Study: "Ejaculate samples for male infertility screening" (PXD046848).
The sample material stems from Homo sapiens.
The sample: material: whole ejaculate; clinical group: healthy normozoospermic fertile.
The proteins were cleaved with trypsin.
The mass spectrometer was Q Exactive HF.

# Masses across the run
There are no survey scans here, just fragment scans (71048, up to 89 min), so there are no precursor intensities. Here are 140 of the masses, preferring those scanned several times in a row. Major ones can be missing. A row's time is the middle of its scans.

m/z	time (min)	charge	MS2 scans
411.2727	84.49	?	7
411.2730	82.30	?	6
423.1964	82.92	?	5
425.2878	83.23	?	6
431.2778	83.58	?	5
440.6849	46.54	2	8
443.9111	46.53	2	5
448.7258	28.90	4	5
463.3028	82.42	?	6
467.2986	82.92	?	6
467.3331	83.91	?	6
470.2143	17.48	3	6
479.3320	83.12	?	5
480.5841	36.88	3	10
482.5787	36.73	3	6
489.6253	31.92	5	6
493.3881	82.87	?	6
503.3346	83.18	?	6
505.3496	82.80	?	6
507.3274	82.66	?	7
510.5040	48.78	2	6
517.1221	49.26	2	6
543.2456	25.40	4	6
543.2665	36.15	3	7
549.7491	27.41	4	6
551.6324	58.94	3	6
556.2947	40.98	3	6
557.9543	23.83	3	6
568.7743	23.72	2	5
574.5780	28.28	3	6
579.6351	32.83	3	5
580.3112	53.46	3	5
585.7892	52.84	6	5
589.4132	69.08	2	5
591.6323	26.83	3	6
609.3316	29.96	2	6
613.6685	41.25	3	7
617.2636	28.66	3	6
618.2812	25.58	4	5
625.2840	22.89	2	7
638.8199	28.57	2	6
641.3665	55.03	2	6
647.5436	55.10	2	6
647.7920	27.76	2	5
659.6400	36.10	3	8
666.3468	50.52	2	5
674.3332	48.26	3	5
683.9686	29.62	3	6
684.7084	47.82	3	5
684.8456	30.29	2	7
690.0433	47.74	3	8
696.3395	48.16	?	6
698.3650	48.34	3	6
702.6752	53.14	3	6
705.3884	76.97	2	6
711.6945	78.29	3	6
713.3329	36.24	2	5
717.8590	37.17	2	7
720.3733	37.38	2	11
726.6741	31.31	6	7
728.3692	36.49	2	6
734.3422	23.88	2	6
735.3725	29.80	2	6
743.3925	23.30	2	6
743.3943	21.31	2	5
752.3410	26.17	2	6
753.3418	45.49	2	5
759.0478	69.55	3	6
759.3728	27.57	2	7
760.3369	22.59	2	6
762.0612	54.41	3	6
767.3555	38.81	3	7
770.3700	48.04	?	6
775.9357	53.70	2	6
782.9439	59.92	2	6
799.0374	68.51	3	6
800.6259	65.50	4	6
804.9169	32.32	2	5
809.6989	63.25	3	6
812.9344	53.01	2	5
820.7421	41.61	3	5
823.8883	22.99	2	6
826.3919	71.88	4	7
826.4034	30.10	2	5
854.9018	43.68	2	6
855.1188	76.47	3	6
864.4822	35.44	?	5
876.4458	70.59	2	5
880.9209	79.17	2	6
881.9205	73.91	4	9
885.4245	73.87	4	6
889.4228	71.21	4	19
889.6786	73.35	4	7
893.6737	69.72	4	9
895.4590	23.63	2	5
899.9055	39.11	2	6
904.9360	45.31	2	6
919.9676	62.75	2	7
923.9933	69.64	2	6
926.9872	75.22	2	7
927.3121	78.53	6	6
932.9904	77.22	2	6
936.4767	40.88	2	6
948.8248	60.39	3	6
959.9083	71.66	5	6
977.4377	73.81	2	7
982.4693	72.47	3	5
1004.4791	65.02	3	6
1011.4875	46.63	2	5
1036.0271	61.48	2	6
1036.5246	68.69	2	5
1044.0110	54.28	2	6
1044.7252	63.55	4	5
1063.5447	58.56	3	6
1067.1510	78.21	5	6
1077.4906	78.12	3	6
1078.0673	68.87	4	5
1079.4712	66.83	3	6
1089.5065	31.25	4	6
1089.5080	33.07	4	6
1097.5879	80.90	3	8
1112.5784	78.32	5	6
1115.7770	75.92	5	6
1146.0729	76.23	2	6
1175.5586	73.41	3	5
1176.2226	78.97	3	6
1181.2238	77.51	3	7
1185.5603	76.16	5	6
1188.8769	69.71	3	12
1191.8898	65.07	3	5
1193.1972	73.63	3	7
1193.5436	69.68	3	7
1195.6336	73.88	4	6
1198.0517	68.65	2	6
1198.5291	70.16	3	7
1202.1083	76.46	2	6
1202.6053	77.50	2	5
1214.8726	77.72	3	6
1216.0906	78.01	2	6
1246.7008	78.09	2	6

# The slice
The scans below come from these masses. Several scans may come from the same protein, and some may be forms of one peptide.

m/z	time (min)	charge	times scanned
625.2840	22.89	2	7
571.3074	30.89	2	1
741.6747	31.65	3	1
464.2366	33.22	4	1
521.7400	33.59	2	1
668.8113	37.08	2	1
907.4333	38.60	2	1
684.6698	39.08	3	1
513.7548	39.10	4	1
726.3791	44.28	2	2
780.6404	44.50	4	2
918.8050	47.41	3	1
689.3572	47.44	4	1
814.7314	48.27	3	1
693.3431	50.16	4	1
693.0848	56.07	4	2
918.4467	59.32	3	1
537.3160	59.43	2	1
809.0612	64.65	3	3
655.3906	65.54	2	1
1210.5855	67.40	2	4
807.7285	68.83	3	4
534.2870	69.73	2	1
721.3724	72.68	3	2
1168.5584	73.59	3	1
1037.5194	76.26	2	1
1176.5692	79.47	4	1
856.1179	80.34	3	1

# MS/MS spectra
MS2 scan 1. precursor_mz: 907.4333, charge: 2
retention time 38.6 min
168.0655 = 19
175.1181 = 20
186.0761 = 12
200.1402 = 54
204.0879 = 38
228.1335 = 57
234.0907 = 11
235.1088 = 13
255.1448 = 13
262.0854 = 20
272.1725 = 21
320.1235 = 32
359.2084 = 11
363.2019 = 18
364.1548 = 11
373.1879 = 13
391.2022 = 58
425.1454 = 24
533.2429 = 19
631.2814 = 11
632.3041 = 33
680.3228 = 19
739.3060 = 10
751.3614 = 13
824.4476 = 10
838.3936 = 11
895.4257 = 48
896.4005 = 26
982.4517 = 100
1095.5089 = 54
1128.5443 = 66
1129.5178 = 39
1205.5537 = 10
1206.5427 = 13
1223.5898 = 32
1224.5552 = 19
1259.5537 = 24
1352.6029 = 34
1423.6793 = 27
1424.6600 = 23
Ions assigned: 175.12 [y1 +R], 272.17 [y2 +P], 533.24 [y4 +TC[Carbamidomethyl]], 680.32 [y5 +F], 751.36 [y6 +A], 838.39 [y7 +S], 895.43 [y8 +G], 982.45 [y9 +S], 1095.51 [y10 +L], 1223.59 [y11 +Q], 1352.60 [y12 +E], 1423.68 [y13 +A], 228.13 [b2 +NL], 391.20 [b3 +Y], 255.14 [y2-NH3], 1205.55 [y11-H2O], 1206.54 [y11-NH3], 373.19 [b3-H2O], 200.14 [a2], 363.20 [a3], 234.09 [internal-TC[Carbamidomethyl]-CO], 235.11 [internal-YA], 262.09 [internal-TC[Carbamidomethyl]], 364.15 [internal-YAE]
Candidate sequences: {"NLYAEQLSGSAFTC[Carbamidomethyl]PR": "confident, 99%"}
From: Homogentisate 1,2-dioxygenase (HGD, Q93099)

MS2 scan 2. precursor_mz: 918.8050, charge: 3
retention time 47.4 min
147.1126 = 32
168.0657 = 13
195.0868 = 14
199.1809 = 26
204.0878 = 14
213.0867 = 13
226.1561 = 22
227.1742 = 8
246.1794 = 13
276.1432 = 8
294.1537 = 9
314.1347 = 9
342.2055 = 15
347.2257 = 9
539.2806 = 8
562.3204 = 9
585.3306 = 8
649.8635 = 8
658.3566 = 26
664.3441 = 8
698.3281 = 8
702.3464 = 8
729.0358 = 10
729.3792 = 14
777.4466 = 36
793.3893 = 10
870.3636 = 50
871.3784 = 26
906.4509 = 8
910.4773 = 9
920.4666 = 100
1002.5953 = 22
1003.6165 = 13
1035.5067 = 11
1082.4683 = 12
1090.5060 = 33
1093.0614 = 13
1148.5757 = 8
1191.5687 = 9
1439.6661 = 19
Ions assigned: 147.11 [y1 +K], 246.18 [y2 +V], 347.23 [y3 +T], 777.45 [y7], 1002.60 [y9 +PK], 658.36 [y12^2 +PDT], 1093.06 [y20^2], 227.17 [b2 +LL], 342.21 [b3 +D], 1439.67 [b13], 649.86 [y12-NH3^2], 793.39 [y15-NH3^2], 1035.51 [y19-H2O^2], 199.18 [a2], 314.13 [internal-PDT], 539.28 [internal-PDTPK], 698.33 [internal-PRPTMD]
Candidate sequences: {"LLDLDPRPTMDGDPDTPKPVSFTVK": "fairly confident, 90%"}
From: Cathelicidin antimicrobial peptide (CAMP, P49913)

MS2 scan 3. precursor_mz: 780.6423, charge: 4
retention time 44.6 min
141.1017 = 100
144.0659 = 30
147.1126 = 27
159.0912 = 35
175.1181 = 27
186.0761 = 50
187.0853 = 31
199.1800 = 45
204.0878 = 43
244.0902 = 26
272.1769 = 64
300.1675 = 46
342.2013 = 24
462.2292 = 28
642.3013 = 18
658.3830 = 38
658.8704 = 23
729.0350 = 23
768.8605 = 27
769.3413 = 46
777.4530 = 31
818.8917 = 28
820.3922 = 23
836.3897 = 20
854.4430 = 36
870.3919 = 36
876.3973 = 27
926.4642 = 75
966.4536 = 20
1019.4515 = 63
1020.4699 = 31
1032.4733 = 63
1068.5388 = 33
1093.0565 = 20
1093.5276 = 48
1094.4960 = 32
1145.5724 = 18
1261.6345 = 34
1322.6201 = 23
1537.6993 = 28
Ions assigned: no ion series assigned
Candidate sequences: unknown

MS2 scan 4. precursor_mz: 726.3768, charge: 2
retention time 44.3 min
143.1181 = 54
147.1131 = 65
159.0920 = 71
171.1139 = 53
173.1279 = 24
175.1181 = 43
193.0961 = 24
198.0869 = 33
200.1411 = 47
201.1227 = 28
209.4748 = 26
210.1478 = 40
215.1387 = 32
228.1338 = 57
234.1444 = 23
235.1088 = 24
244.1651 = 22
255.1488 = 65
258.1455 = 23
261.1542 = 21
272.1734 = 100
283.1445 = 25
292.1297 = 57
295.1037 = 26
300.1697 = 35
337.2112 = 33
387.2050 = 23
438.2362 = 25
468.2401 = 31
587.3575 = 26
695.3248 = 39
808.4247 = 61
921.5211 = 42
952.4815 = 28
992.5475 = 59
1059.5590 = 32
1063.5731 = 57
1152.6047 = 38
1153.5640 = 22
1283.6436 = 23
Ions assigned: 147.11 [y1 +K], 234.14 [y2 +S], 468.24 [y4 +YA], 952.48 [y9], 1152.60 [y11 +SI], 300.17 [b2 +WL], 387.21 [b3 +S], 272.17 [a2], 159.09 [immonium W]
Candidate sequences: {"WLSINGEAIYASK": "confident, 99%"}
From: Tissue alpha-L-fucosidase (FUCA1, P04066)

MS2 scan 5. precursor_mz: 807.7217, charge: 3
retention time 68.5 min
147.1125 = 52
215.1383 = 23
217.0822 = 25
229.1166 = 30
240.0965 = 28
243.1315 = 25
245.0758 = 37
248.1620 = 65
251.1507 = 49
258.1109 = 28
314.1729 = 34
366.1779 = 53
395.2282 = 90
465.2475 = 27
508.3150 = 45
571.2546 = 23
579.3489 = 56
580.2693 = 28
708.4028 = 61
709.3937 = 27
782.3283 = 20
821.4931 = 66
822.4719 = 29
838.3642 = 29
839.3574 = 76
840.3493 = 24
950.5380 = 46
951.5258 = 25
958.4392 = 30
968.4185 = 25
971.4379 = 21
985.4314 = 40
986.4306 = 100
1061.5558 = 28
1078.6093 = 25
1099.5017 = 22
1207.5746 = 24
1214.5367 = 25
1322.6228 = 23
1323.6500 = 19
Ions assigned: 147.11 [y1 +K], 248.16 [y2 +T], 395.23 [y3 +F], 508.32 [y4 +L], 579.35 [y5 +A], 708.40 [y6 +E], 821.49 [y7 +L], 950.54 [y8 +E], 1322.62 [y11 +DEQ], 251.15 [b2 +LH], 366.18 [b3 +D], 465.25 [b4 +V], 580.27 [b5 +N[Deamidated]], 782.33 [b7 +SD], 839.36 [b8 +G], 986.43 [b9 +F], 1099.50 [b10 +L], 1214.54 [b11 +D], 1061.56 [y9-NH3], 968.42 [b9-H2O], 217.08 [internal-DE-CO], 229.12 [internal-LD], 240.10 [internal-EQ-H2O], 245.08 [internal-DE], 258.11 [internal-EQ], 314.17 [internal-LEA]
Candidate sequences: {"LHDVN[Deamidated]SDGFLDEQELEALFTK": "confident, 98%"}
From: Nucleobindin-2 (NUCB2, P80303)

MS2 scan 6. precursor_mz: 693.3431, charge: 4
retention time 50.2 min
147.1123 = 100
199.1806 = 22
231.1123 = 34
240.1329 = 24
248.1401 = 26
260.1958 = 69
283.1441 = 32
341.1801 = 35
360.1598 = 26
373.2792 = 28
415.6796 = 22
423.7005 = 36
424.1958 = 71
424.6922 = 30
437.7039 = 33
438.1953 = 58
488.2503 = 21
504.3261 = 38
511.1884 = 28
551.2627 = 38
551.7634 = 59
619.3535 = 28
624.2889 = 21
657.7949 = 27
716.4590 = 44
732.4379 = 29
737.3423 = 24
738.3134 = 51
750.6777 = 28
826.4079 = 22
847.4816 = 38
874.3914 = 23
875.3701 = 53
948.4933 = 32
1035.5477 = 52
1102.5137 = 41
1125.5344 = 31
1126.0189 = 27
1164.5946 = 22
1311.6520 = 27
Ions assigned: 147.11 [y1 +K], 260.20 [y2 +I], 373.28 [y3 +L], 504.33 [y4 +M], 619.35 [y5 +D], 732.44 [y6 +L], 948.49 [y8 +TD], 1035.55 [y9 +S], 1164.59 [y10 +E], 1311.65 [y11 +F], 826.41 [y14^2 +PDK], 511.19 [b4-NH3], 624.29 [b5-NH3], 737.34 [b6-H2O], 738.31 [b6-NH3], 874.39 [b7-H2O], 875.37 [b7-NH3], 437.70 [b7-H2O^2], 438.20 [b7-NH3^2], 1102.51 [b9-NH3], 551.26 [b9-H2O^2], 551.76 [b9-NH3^2], 657.79 [b11-NH3^2], 248.14 [a2], 341.18 [internal-PDK], 360.16 [internal-LDM], 488.25 [internal-PDKF]
Candidate sequences: {"QFDHLNHLNPDKFESTDLDMLIK": "confident, 99%"}
From: Nucleobindin-2 (NUCB2, P80303)

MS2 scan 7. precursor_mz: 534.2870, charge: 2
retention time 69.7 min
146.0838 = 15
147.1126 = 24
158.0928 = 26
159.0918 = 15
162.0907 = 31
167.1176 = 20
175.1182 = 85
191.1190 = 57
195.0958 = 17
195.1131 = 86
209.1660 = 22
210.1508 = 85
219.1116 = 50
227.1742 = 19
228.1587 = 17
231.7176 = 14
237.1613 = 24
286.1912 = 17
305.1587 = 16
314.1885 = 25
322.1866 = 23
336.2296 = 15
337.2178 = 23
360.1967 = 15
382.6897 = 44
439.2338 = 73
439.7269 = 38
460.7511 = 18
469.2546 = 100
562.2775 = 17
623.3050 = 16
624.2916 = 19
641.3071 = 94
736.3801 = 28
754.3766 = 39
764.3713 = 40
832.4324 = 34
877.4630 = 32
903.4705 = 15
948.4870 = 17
Ions assigned: no ion series assigned
Candidate sequences: none found

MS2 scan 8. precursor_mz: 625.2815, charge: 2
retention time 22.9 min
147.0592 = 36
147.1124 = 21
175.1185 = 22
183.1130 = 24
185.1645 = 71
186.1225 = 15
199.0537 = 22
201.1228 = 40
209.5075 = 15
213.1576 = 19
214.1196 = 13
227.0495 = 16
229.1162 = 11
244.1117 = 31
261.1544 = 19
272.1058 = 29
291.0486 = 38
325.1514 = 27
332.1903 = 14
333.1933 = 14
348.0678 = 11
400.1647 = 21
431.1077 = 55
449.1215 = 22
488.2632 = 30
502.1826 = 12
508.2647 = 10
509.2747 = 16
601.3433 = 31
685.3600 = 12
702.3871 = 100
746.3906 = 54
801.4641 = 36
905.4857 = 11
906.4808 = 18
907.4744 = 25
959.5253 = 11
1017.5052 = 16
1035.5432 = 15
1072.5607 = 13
Ions assigned: 175.12 [y1 +R], 488.26 [y4 +NQA], 601.34 [y5 +L], 702.39 [y6 +T], 801.46 [y7 +V], 959.53 [y9 +GT], 291.05 [b2 +C[Pyro-carbamidomethyl]M[Oxidation]], 348.07 [b3 +G], 449.12 [b4 +T], 685.36 [y6-NH3], 227.05 [b2-CH4SO], 431.11 [b4-H2O]
Candidate sequences: {"C[Pyro-carbamidomethyl]M[Oxidation]GTVTLNQAR": "fairly confident, 90%"}
From: Cathelicidin antimicrobial peptide (CAMP, P49913)

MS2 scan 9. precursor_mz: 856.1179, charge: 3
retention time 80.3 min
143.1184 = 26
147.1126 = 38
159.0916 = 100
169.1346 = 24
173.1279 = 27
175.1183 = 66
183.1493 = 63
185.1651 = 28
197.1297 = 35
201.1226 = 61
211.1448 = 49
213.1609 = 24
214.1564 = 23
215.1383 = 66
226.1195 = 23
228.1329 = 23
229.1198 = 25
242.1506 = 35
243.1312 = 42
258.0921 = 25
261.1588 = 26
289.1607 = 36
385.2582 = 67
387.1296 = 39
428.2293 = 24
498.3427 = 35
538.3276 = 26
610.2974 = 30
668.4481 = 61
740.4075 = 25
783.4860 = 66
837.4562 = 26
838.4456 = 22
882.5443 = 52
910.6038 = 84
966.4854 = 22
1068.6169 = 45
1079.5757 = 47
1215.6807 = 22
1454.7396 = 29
Ions assigned: 175.12 [y1 +R], 385.26 [y3 +PL], 498.34 [y4 +L], 668.45 [y6 +GL], 783.49 [y7 +D], 882.54 [y8 +V], 1068.62 [y9 +W], 1454.74 [y12 +PC[Carbamidomethyl]E], 242.15 [b2 +QL], 428.23 [b3 +W], 740.41 [b6 +QAL], 610.30 [b5-NH3], 214.16 [a2], 183.15 [internal-LP-CO], 211.14 [internal-LP], 226.12 [internal-QP], 258.09 [internal-PC[Carbamidomethyl]], 159.09 [immonium W]
Candidate sequences: {"QLWQALLEQPC[Carbamidomethyl]EWVDGLLPLR via the M+2 peak": "fairly confident, 95%"}
From: Synaptotagmin-like protein 1 (SYTL1, Q8IYJ3)

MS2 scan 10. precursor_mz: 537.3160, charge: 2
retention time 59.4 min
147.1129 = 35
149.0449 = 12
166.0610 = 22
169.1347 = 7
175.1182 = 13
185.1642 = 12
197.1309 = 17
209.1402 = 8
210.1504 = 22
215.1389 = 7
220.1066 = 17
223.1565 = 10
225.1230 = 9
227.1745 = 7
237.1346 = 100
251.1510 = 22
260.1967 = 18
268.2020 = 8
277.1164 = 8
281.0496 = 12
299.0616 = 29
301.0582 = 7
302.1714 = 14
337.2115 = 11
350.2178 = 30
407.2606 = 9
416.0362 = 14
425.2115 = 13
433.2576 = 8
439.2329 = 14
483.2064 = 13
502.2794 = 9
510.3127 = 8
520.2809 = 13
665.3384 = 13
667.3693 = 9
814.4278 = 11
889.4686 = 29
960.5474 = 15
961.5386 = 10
Ions assigned: 147.11 [y1 +K], 260.20 [y2 +L], 407.26 [y3 +F], 665.34 [y5 +EE], 960.55 [y8 +VT[Dehydrated]L], 667.37 [b6], 814.43 [b7 +F], 185.16 [a2], 268.20 [a3]
Candidate sequences: {"LVT[Dehydrated]LEEFLK": "leaning, 75%", "LVTLE[Dehydrated]EFLK": "doubtful, 5%", "LVTLEE[Dehydrated]FLK": "doubtful, 5%", "anything else": "doubtful, 15%"}
From: Nucleobindin-2 (NUCB2, P80303)

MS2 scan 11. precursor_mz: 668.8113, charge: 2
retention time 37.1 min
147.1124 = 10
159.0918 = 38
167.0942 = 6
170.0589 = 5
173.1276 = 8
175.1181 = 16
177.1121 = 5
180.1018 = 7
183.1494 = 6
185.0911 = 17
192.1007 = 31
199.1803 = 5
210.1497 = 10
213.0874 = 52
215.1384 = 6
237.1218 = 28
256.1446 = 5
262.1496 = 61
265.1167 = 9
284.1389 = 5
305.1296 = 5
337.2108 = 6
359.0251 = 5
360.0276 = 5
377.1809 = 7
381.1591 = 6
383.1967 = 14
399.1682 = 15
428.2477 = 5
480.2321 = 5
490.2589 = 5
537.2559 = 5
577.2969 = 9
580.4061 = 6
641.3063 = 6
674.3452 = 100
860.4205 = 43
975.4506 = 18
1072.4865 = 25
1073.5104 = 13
Ions assigned: 175.12 [y1 +R], 262.15 [y2 +S], 377.18 [y3 +D], 490.26 [y4 +L], 577.30 [y5 +S], 674.35 [y6 +P], 860.42 [y7 +W], 975.45 [y8 +D], 1072.49 [y9 +P], 265.12 [b2 +YT], 237.12 [a2], 185.09 [internal-PS], 213.09 [internal-PD], 256.14 [internal-WP-CO], 284.14 [internal-WP], 159.09 [immonium W]
Candidate sequences: {"YTPDWPSLDSR": "confident, 99%"}
From: Tissue alpha-L-fucosidase (FUCA1, P04066)

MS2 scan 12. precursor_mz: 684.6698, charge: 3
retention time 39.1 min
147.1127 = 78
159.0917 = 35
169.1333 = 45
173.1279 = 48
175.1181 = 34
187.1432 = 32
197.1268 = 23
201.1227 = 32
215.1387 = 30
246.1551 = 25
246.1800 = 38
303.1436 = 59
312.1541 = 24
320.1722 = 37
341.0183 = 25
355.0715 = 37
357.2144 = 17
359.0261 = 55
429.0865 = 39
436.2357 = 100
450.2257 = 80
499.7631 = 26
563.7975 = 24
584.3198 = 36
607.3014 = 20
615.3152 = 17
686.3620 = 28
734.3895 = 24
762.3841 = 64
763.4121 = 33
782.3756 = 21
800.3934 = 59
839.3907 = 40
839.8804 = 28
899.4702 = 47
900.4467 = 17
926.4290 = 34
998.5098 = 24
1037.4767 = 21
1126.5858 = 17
Ions assigned: 147.11 [y1 +K], 246.18 [y2 +V], 839.39 [y6], 926.43 [y7 +S], 320.17 [b2 +YR], 615.32 [b5 +PPT], 762.38 [b6 +F], 899.47 [b7 +H], 450.23 [b7^2], 998.51 [b8 +V], 499.76 [b8^2], 1126.59 [b9 +Q], 563.80 [b9^2], 607.30 [b10^2 +S], 357.21 [y3-H2O], 1037.48 [y8-NH3], 303.14 [b2-NH3], 159.09 [immonium W]
Candidate sequences: {"YRPPTFHVQSWYDEVK": "confident, 99%"}
From: Cysteine-rich secretory protein LCCL domain-containing 1 (CRISPLD1, Q9H336)

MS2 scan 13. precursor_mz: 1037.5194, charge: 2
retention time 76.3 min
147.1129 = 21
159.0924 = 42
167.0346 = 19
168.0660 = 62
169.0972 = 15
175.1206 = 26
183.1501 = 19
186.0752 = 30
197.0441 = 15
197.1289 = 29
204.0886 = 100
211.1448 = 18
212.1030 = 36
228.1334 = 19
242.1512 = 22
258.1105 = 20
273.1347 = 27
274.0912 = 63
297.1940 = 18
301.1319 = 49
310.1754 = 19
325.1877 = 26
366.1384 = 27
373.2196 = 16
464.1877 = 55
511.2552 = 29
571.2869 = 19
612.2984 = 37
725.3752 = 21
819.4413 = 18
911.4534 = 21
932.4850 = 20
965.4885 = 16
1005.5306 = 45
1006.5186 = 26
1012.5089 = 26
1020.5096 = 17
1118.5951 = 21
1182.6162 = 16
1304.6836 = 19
Ions assigned: 175.12 [y1 +R], 373.22 [y3 +PT], 819.44 [y7], 1005.53 [y8 +W], 1118.60 [y9 +I], 1304.68 [y10 +W], 242.15 [b2 +QL], 159.09 [immonium W]
Candidate sequences: {"QLDVADQWIWFEGLPTR": "fairly confident, 90%"}
From: TP53-target gene 5 protein (TP53TG5, Q9Y2B4)

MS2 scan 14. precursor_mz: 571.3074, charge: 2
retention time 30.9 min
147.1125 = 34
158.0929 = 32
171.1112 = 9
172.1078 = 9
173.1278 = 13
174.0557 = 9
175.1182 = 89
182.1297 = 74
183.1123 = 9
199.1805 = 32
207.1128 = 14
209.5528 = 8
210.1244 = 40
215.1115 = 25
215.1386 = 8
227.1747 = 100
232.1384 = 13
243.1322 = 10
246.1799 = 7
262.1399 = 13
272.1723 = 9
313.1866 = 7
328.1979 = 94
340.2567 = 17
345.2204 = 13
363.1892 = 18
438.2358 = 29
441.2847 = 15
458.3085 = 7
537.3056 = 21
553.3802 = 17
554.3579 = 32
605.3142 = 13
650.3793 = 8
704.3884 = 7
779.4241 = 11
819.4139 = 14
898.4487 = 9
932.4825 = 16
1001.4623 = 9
Ions assigned: no ion series assigned
Candidate sequences: no confident match

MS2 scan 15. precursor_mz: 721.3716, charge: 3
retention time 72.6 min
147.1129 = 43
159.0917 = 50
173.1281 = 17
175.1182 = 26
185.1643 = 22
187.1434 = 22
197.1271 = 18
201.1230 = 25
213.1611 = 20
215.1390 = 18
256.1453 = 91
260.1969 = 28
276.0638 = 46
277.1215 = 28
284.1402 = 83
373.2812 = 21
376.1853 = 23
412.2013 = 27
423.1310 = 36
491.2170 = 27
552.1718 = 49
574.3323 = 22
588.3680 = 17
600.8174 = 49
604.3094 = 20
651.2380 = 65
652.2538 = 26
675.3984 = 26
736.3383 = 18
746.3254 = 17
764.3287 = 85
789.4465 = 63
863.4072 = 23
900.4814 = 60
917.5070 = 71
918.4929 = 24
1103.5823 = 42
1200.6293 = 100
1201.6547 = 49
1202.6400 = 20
Ions assigned: 147.11 [y1 +K], 260.20 [y2 +L], 373.28 [y3 +L], 187.14 [y3^2], 588.37 [y5 +SQ], 675.40 [y6 +S], 789.45 [y7 +N], 917.51 [y8 +Q], 1103.58 [y9 +W], 1200.63 [y10 +P], 600.82 [y10^2], 276.06 [b2 +C[Carbamidomethyl]D], 423.13 [b3 +F], 552.17 [b4 +E], 651.24 [b5 +V], 764.33 [b6 +L], 863.41 [b7 +V], 900.48 [y8-NH3], 746.33 [b6-H2O], 185.16 [internal-VL-CO], 197.13 [internal-VP], 213.16 [internal-VL], 256.15 [internal-PW-CO], 284.14 [internal-PW], 376.19 [internal-FEV], 159.09 [immonium W]
Candidate sequences: {"C[Carbamidomethyl]DFEVLVVPWQNSSQLLK": "confident, 99%"}
From: Cystatin-M (CST6, Q15828)

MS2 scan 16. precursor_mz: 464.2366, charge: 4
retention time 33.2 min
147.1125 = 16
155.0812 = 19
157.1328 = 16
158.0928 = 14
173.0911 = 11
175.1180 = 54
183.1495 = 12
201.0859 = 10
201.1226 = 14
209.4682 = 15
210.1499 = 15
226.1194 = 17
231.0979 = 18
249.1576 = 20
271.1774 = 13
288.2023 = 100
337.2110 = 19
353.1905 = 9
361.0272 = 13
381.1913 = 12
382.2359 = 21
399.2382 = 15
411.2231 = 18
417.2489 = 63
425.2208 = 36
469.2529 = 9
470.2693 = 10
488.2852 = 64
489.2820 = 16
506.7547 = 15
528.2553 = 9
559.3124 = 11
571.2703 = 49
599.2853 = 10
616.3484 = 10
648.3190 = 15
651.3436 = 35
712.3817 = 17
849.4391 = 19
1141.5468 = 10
Ions assigned: 175.12 [y1 +R], 288.20 [y2 +L], 417.25 [y3 +E], 488.29 [y4 +A], 559.31 [y5 +A], 616.35 [y6 +G], 381.19 [b4], 528.26 [b5 +F], 599.29 [b6 +A], 712.38 [b7 +L], 849.44 [b8 +H], 425.22 [b8^2], 506.75 [b9^2 +Y], 1141.55 [b10 +E], 571.27 [b10^2], 648.32 [b12^2 +PG], 158.09 [y1-NH3], 271.18 [y2-NH3], 399.24 [y3-H2O], 470.27 [y4-H2O], 226.12 [b3-H2O], 155.08 [internal-PG], 173.09 [internal-AE-CO], 201.09 [internal-AE]
Candidate sequences: {"GSVHFALHYEPGAAELR": "confident, 99%"}
From: Synaptotagmin-like protein 1 (SYTL1, Q8IYJ3)

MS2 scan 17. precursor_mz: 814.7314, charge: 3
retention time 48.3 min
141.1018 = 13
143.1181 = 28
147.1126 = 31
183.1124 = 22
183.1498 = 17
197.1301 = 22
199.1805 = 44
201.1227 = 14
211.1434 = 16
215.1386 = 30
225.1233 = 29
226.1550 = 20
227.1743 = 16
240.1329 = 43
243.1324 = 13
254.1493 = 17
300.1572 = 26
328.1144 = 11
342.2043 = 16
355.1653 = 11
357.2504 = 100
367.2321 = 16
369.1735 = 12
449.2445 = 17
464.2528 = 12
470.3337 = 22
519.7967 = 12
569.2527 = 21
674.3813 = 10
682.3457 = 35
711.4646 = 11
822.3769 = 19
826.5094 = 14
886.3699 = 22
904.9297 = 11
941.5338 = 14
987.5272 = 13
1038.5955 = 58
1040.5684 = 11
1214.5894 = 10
Ions assigned: 449.24 [y4], 674.38 [y6 +PK], 987.53 [y9 +PDT], 227.17 [b2 +LL], 342.20 [b3 +D], 199.18 [a2]
Candidate sequences: {"LLDLDPRPTM[Oxidation]DGDPDTPKPVSF": "tentative, 55%", "anything else": "tentative, 45%"}
From: Cathelicidin antimicrobial peptide (CAMP, P49913), if the peptide is right

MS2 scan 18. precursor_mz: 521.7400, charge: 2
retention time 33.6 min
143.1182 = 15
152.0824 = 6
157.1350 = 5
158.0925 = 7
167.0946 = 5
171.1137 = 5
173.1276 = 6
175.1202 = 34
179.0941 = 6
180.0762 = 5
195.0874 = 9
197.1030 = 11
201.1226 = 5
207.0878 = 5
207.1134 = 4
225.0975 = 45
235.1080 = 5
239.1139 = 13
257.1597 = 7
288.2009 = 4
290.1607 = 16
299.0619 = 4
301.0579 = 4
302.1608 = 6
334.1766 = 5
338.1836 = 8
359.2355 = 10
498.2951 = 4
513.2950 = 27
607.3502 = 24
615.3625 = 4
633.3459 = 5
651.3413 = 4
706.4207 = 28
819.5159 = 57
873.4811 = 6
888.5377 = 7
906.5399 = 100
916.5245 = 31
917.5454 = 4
Ions assigned: 175.12 [y1 +R], 225.10 [b2 +SH], 158.09 [y1-NH3], 257.16 [y2-NH3], 207.09 [b2-H2O], 197.10 [a2]
Candidate sequences: {"SHM[Oxidation]SFYVR": "doubtful, 30%", "anything else": "leaning, 70%"}
From: Endoplasmic reticulum metallopeptidase 1 (ERMP1, Q7Z2K6), if the peptide is right

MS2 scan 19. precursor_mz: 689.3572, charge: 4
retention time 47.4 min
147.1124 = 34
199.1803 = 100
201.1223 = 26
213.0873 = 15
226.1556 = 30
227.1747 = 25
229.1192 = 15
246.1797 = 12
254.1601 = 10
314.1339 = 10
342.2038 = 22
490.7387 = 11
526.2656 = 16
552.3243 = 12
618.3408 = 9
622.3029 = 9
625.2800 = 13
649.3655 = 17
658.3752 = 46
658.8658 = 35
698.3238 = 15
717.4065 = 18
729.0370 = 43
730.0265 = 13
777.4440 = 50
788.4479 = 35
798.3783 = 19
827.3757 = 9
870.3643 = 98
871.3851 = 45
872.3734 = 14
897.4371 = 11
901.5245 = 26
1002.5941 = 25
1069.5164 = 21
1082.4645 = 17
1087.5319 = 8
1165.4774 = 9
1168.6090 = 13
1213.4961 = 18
The same neutral mass as scan 2, at another charge and at about the same time. The peaks in common include that scan's b2, b3, y1, y2, y7 and y9.
Ions assigned: 147.11 [y1 +K], 246.18 [y2 +V], 777.44 [y7], 1002.59 [y9 +PK], 552.32 [y10^2 +T], 658.38 [y12^2 +PD], 729.04 [y20^3], 227.17 [b2 +LL], 342.20 [b3 +D], 1087.53 [b20^2], 649.37 [b6-H2O], 199.18 [a2], 201.12 [internal-TV], 213.09 [internal-DP], 226.16 [internal-PK], 229.12 [internal-LD], 254.16 [internal-PR], 314.13 [internal-PDT], 698.32 [internal-PRPTMD]
Candidate sequences: {"LLDLDPRPTMDGDPDTPKPVSFTVK": "fairly confident, 90%"}
From: Cathelicidin antimicrobial peptide (CAMP, P49913)

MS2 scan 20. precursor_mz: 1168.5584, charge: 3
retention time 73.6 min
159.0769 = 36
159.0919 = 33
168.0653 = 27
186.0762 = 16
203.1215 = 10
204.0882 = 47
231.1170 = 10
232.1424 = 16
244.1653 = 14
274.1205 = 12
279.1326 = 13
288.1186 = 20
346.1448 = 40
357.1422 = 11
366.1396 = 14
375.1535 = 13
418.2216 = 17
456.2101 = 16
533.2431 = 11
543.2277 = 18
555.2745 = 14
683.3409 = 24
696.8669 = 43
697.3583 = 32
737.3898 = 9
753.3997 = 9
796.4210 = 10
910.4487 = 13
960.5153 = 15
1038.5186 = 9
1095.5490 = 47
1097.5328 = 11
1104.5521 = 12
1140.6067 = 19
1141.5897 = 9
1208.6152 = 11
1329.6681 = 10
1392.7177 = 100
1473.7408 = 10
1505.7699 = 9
Ions assigned: 232.14 [y2 +GR], 418.22 [y3 +W], 555.27 [y4 +H], 683.34 [y6 +GA], 796.42 [y7 +L], 910.45 [y8 +N], 1038.52 [y9 +Q], 1095.55 [y10 +G], 1208.62 [y11 +I], 1392.72 [y13 +PS], 696.87 [y13^2], 1505.77 [y14 +L], 753.40 [y14^2], 159.08 [b2 +SA], 288.12 [b3 +E], 375.15 [b4 +S], 357.14 [b4-H2O], 543.23 [b5-H2O], 274.12 [internal-SW], 159.09 [immonium W]
Candidate sequences: {"SAESWAESC[Carbamidomethyl]LWEHGPASLLPSIGQNLGAHWGR": "fairly confident, 90%"}
From: Cysteine-rich secretory protein LCCL domain-containing 1 (CRISPLD1, Q9H336)

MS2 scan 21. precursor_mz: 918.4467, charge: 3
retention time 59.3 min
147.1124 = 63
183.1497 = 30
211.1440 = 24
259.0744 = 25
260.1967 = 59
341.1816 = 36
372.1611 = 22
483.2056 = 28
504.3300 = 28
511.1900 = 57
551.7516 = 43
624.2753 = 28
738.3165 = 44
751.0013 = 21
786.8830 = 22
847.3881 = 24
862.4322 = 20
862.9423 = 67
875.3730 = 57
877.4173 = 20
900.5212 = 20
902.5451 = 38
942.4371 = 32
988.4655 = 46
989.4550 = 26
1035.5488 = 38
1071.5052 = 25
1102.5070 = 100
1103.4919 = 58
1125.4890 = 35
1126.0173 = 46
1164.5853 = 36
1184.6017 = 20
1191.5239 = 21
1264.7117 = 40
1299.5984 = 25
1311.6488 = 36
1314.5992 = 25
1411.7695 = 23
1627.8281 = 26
Compared with scan 6, the neutral mass is about 17.03 Da lighter. Recurring here: scan 6's y1, y2, y4, y9, y10 and y11.
Ions assigned: 147.11 [y1 +K], 260.20 [y2 +I], 504.33 [y4 +ML], 1035.55 [y9], 1164.59 [y10 +E], 1311.65 [y11 +F], 511.19 [b4], 624.28 [b5 +L], 738.32 [b6 +N], 875.37 [b7 +H], 988.47 [b8 +L], 1102.51 [b9 +N], 551.75 [b9^2], 1314.60 [b11 +PD], 1125.49 [b19^2], 847.39 [a7], 341.18 [internal-PDK]
Candidate sequences: {"[Gln->pyro-Glu]-QFDHLNHLNPDKFESTDLDMLIK": "confident, 99%"}
From: Nucleobindin-2 (NUCB2, P80303)

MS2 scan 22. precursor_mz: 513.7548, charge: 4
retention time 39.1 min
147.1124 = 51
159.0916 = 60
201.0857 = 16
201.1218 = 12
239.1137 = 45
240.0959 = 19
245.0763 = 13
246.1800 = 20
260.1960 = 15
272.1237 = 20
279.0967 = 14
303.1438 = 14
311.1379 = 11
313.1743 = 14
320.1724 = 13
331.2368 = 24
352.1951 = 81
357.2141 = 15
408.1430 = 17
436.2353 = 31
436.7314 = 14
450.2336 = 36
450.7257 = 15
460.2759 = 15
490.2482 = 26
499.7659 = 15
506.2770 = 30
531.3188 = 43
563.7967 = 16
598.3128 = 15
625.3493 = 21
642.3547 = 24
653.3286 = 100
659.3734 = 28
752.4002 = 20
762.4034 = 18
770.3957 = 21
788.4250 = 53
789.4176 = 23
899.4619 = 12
Same neutral mass as scan 12, in a different charge state and at about the same time. Recurring here: that scan's b2, b7, b7^2, b8^2, b9^2, y1 and y2.
Ions assigned: 147.11 [y1 +K], 246.18 [y2 +V], 490.25 [y4 +DE], 320.17 [b2 +YR], 762.40 [b6], 899.46 [b7 +H], 450.23 [b7^2], 499.77 [b8^2 +V], 563.80 [b9^2 +Q], 357.21 [y3-H2O], 303.14 [b2-NH3], 598.31 [b10-H2O^2], 408.14 [internal-YDE], 159.09 [immonium W]
Candidate sequences: {"YRPPTFHVQSWYDEVK": "confident, 99%"}
From: Cysteine-rich secretory protein LCCL domain-containing 1 (CRISPLD1, Q9H336)
Likely also present: THLPGFVEQAEALK, 3+, precursor 513.94. Ions: 239.11 [b2], 260.20 [y2], 331.24 [y3], 460.28 [y4], 506.28 [b5], 531.32 [y5], 659.37 [y6]

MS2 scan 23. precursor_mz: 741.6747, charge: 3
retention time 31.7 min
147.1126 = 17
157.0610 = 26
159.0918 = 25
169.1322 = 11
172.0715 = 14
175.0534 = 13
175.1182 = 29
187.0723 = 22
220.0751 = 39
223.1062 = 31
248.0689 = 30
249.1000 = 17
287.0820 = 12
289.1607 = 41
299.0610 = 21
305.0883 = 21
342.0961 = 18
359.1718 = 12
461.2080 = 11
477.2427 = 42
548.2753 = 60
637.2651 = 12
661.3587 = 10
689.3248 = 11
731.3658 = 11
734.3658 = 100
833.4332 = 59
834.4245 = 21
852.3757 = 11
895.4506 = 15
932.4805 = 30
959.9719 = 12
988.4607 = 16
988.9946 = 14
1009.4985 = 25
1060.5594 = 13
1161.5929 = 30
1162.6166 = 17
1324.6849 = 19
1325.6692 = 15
Ions assigned: 175.12 [y1 +R], 289.16 [y2 +N], 477.24 [y4 +TS], 548.28 [y5 +A], 734.37 [y6 +W], 833.43 [y7 +V], 932.48 [y8 +V], 1060.56 [y9 +Q], 1161.59 [y10 +T], 1324.68 [y11 +Y], 731.37 [y12^2 +H], 959.97 [y16^2], 988.46 [y17^2 +G], 248.07 [b2 +C[Carbamidomethyl]S], 305.09 [b3 +G], 359.17 [y3-NH3], 287.08 [b3-H2O], 637.27 [b11-H2O^2], 220.08 [a2], 159.09 [immonium W]
Candidate sequences: {"C[Carbamidomethyl]SGPVC[Carbamidomethyl]THYTQVVWATSNR": "confident, 99%"}
From: Cysteine-rich secretory protein LCCL domain-containing 1 (CRISPLD1, Q9H336)

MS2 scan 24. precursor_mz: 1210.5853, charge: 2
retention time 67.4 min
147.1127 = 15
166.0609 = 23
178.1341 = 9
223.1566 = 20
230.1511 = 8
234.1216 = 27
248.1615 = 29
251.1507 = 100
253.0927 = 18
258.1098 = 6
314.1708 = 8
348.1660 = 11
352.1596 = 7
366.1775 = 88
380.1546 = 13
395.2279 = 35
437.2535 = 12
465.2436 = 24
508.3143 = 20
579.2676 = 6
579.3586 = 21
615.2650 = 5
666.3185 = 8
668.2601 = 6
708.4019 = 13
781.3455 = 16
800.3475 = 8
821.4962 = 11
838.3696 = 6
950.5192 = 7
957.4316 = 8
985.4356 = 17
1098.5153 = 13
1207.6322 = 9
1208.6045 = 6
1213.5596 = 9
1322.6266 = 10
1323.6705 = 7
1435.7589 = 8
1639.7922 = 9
Relative to scan 5, the neutral mass is about 0.99 Da lighter. The peaks in common include scan 5's y1, y2, y3, y4, y5, y6, y8 and y11. Shifted by that mass: scan 5's b7 to 781.35, b8 to 838.37, b9 to 985.44, b10 to 1098.52, b11 to 1213.56.
Ions assigned: 147.11 [y1 +K], 248.16 [y2 +T], 395.23 [y3 +F], 508.31 [y4 +L], 579.36 [y5 +A], 708.40 [y6 +E], 950.52 [y8 +EL], 1207.63 [y10 +EQ], 1322.63 [y11 +D], 1639.79 [y14 +GFL], 251.15 [b2 +LH], 366.18 [b3 +D], 465.24 [b4 +V], 666.32 [b6 +NS], 781.35 [b7 +D], 838.37 [b8 +G], 985.44 [b9 +F], 1098.52 [b10 +L], 1213.56 [b11 +D], 800.35 [b14^2 +EQE], 230.15 [y2-H2O], 348.17 [b3-H2O], 223.16 [a2], 437.25 [a4], 253.09 [internal-HD], 258.11 [internal-EQ], 314.17 [internal-LEA], 352.16 [internal-HDV]
Candidate sequences: {"LHDVNSDGFLDEQELEALFTK": "confident, 99%"}
From: Nucleobindin-2 (NUCB2, P80303)

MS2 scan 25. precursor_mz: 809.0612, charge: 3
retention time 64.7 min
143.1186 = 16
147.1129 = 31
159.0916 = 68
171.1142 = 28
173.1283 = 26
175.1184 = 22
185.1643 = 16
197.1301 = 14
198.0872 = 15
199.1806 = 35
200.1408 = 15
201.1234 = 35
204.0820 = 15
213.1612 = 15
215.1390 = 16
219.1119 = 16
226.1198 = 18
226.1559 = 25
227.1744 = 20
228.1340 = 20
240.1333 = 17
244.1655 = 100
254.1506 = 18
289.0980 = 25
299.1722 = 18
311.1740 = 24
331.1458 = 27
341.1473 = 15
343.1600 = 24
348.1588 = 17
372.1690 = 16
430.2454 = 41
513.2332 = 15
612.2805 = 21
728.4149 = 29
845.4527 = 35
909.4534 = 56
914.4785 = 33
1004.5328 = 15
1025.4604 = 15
Ions assigned: 147.11 [y1 +K], 244.17 [y2 +P], 430.25 [y3 +W], 728.41 [y6 +GQI], 914.48 [y7 +W], 171.11 [b2 +IG], 331.15 [b3 +C[Carbamidomethyl]], 226.16 [y2-H2O], 612.28 [b6-NH3], 143.12 [a2], 289.10 [internal-GC[Carbamidomethyl]A], 299.17 [internal-AIN], 372.17 [internal-WGQ], 159.09 [immonium W]
Candidate sequences: {"IGC[Carbamidomethyl]AINLC[Carbamidomethyl]HNMNIWGQIWPK": "fairly confident, 90%"}
From: Cysteine-rich secretory protein LCCL domain-containing 1 (CRISPLD1, Q9H336)

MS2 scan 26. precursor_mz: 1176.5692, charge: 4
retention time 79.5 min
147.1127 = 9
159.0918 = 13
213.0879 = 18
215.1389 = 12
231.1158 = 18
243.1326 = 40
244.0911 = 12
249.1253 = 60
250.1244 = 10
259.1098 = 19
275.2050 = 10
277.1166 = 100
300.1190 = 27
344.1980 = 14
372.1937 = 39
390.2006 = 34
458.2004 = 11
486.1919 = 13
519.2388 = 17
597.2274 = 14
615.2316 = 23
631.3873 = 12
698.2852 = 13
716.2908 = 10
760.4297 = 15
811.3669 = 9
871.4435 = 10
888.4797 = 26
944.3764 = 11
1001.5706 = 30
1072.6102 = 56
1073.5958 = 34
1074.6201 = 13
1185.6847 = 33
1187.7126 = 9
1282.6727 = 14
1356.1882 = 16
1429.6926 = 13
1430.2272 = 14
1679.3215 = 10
Ions assigned: 147.11 [y1 +K], 275.21 [y2 +K], 631.39 [y5 +NEL], 760.43 [y6 +E], 888.48 [y7 +Q], 1001.57 [y8 +L], 1072.61 [y9 +A], 1185.68 [y10 +I], 277.12 [b2 +EF], 390.20 [b3 +L], 519.24 [b4 +E], 871.44 [y7-NH3], 259.11 [b2-H2O], 372.19 [b3-H2O], 249.13 [a2], 213.09 [internal-PD], 215.14 [internal-TL], 243.13 [internal-LE], 244.09 [internal-DQ], 300.12 [internal-PDS], 716.29 [internal-PDSWET], 159.09 [immonium W]
Candidate sequences: {"EFLEPDSWETLDQQQFFTEEELKEYENIIALQENELKK": "fairly confident, 90%"}
From: Nucleobindin-2 (NUCB2, P80303)

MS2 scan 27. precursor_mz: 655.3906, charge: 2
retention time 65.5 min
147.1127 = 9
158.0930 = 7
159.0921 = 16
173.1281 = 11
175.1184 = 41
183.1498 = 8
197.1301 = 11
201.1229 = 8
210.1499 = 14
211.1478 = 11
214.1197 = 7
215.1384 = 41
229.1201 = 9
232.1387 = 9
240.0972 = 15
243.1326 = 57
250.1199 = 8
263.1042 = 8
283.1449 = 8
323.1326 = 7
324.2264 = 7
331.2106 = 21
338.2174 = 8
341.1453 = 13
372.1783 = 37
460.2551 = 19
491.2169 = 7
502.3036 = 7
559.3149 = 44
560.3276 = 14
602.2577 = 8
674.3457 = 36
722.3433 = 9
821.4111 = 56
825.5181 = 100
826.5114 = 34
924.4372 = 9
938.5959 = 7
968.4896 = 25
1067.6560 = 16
Ions assigned: 175.12 [y1 +R], 502.30 [y4 +VLD], 825.52 [y7 +PLL], 938.60 [y8 +I], 1067.66 [y9 +E], 243.13 [b2 +LE], 372.18 [b3 +E], 158.09 [y1-NH3], 215.14 [a2], 201.12 [internal-LD-CO], 229.12 [internal-LD], 324.23 [internal-IPL]
Candidate sequences: {"LEEIPLLVLDR": "confident, 99%"}
From: Uncharacterized protein C1orf202 (C1orf202, A0A1W2PPE3)
Likely also present: EQTFGGVNYFFDVEVGR, 3+, precursor 655.31. Ions: 232.14 [y2], 331.21 [y3], 559.31 [y5], 674.35 [y6], 821.41 [y7]

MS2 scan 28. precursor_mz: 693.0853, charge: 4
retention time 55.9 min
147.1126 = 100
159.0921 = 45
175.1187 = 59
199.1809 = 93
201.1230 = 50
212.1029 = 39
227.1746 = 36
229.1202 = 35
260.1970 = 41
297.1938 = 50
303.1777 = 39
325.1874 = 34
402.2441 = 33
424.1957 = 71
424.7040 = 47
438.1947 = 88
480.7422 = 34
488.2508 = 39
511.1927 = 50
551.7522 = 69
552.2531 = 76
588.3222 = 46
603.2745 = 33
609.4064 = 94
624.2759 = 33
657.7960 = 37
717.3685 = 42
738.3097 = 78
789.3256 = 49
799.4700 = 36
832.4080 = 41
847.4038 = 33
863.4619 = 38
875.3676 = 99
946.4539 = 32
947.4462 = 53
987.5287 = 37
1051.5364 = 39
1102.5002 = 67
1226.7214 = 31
Compared with scan 21, this peptide measures about 15.99 Da heavier. The peaks in common include scan 21's b4, b5, b6, b7, b9, b9^2, y1 and y2. Shifted by that mass: scan 21's y9 to 1051.54.
Ions assigned: 147.11 [y1 +K], 260.20 [y2 +I], 863.46 [y7], 1051.54 [y9 +ST], 511.19 [b4], 624.28 [b5 +L], 738.31 [b6 +N], 875.37 [b7 +H], 438.19 [b7^2], 1102.50 [b9 +LN], 551.75 [b9^2], 657.80 [b11^2 +PD], 987.53 [y9-CH4SO], 325.19 [internal-LNP], 488.25 [internal-PDKF], 552.25 [b9^2 isotope]
Candidate sequences: {"[Gln->pyro-Glu]-QFDHLNHLNPDKFESTDLDM[Oxidation]LIK": "fairly confident, 90%"}
From: Nucleobindin-2 (NUCB2, P80303)

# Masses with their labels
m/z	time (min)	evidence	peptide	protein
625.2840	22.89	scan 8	C[Pyro-carbamidomethyl]M[Oxidation]GTVTLNQAR	CAMP
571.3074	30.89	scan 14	unassigned	-
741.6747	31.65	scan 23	C[Carbamidomethyl]SGPVC[Carbamidomethyl]THYTQVVWATSNR	CRISPLD1
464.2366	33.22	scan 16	GSVHFALHYEPGAAELR	SYTL1
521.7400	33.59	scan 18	SHM[Oxidation]SFYVR (only a guess)	ERMP1, if the peptide is right
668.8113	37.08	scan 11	YTPDWPSLDSR	FUCA1
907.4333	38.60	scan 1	NLYAEQLSGSAFTC[Carbamidomethyl]PR	HGD
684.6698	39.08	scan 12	YRPPTFHVQSWYDEVK	CRISPLD1
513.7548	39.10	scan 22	YRPPTFHVQSWYDEVK	CRISPLD1
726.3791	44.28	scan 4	WLSINGEAIYASK	FUCA1
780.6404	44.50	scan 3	unassigned	-
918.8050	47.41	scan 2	LLDLDPRPTMDGDPDTPKPVSFTVK	CAMP
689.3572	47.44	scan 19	LLDLDPRPTMDGDPDTPKPVSFTVK	CAMP
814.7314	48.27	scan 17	LLDLDPRPTM[Oxidation]DGDPDTPKPVSF (uncertain)	CAMP, if the peptide is right
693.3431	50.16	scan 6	QFDHLNHLNPDKFESTDLDMLIK	NUCB2
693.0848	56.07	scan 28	[Gln->pyro-Glu]-QFDHLNHLNPDKFESTDLDM[Oxidation]LIK	NUCB2
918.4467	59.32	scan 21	[Gln->pyro-Glu]-QFDHLNHLNPDKFESTDLDMLIK	NUCB2
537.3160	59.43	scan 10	LVT[Dehydrated]LEEFLK (site uncertain)	NUCB2
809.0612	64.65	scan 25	IGC[Carbamidomethyl]AINLC[Carbamidomethyl]HNMNIWGQIWPK	CRISPLD1
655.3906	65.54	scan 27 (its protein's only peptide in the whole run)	LEEIPLLVLDR	C1orf202 (rests on one peptide)
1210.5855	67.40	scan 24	LHDVNSDGFLDEQELEALFTK	NUCB2
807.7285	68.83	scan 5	LHDVN[Deamidated]SDGFLDEQELEALFTK	NUCB2
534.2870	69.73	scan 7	unassigned	-
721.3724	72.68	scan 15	C[Carbamidomethyl]DFEVLVVPWQNSSQLLK	CST6
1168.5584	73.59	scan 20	SAESWAESC[Carbamidomethyl]LWEHGPASLLPSIGQNLGAHWGR	CRISPLD1
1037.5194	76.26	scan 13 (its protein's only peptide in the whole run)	QLDVADQWIWFEGLPTR	TP53TG5 (rests on one peptide)
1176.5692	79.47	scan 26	EFLEPDSWETLDQQQFFTEEELKEYENIIALQENELKK	NUCB2
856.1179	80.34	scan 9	QLWQALLEQPC[Carbamidomethyl]EWVDGLLPLR via the M+2 peak	SYTL1

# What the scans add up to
- Scans 2, 8 and 19: 2 peptides of Cathelicidin antimicrobial peptide (CAMP, P49913). These scans cover residues 58-82 and 108-118 of its 170 residues. Scan 17 may belong here too.
- Scans 4 and 11: 2 peptides of Tissue alpha-L-fucosidase (FUCA1, P04066). These scans cover residues 37-47 and 361-373 of its 466 residues.
- Scans 5, 6, 10, 21, 24, 26 and 28: 4 peptides of Nucleobindin-2 (NUCB2, P80303). These scans cover residues 138-160, 252-272, 312-320 and 326-363 of its 420 residues.
- Scans 9 and 16: 2 peptides of Synaptotagmin-like protein 1 (SYTL1, Q8IYJ3). These scans cover residues 268-284 and 535-555 of its 562 residues.
- Scans 12, 20, 22, 23 and 25: 4 peptides of Cysteine-rich secretory protein LCCL domain-containing 1 (CRISPLD1, Q9H336). These scans cover residues 95-142 and 160-198 of its 500 residues.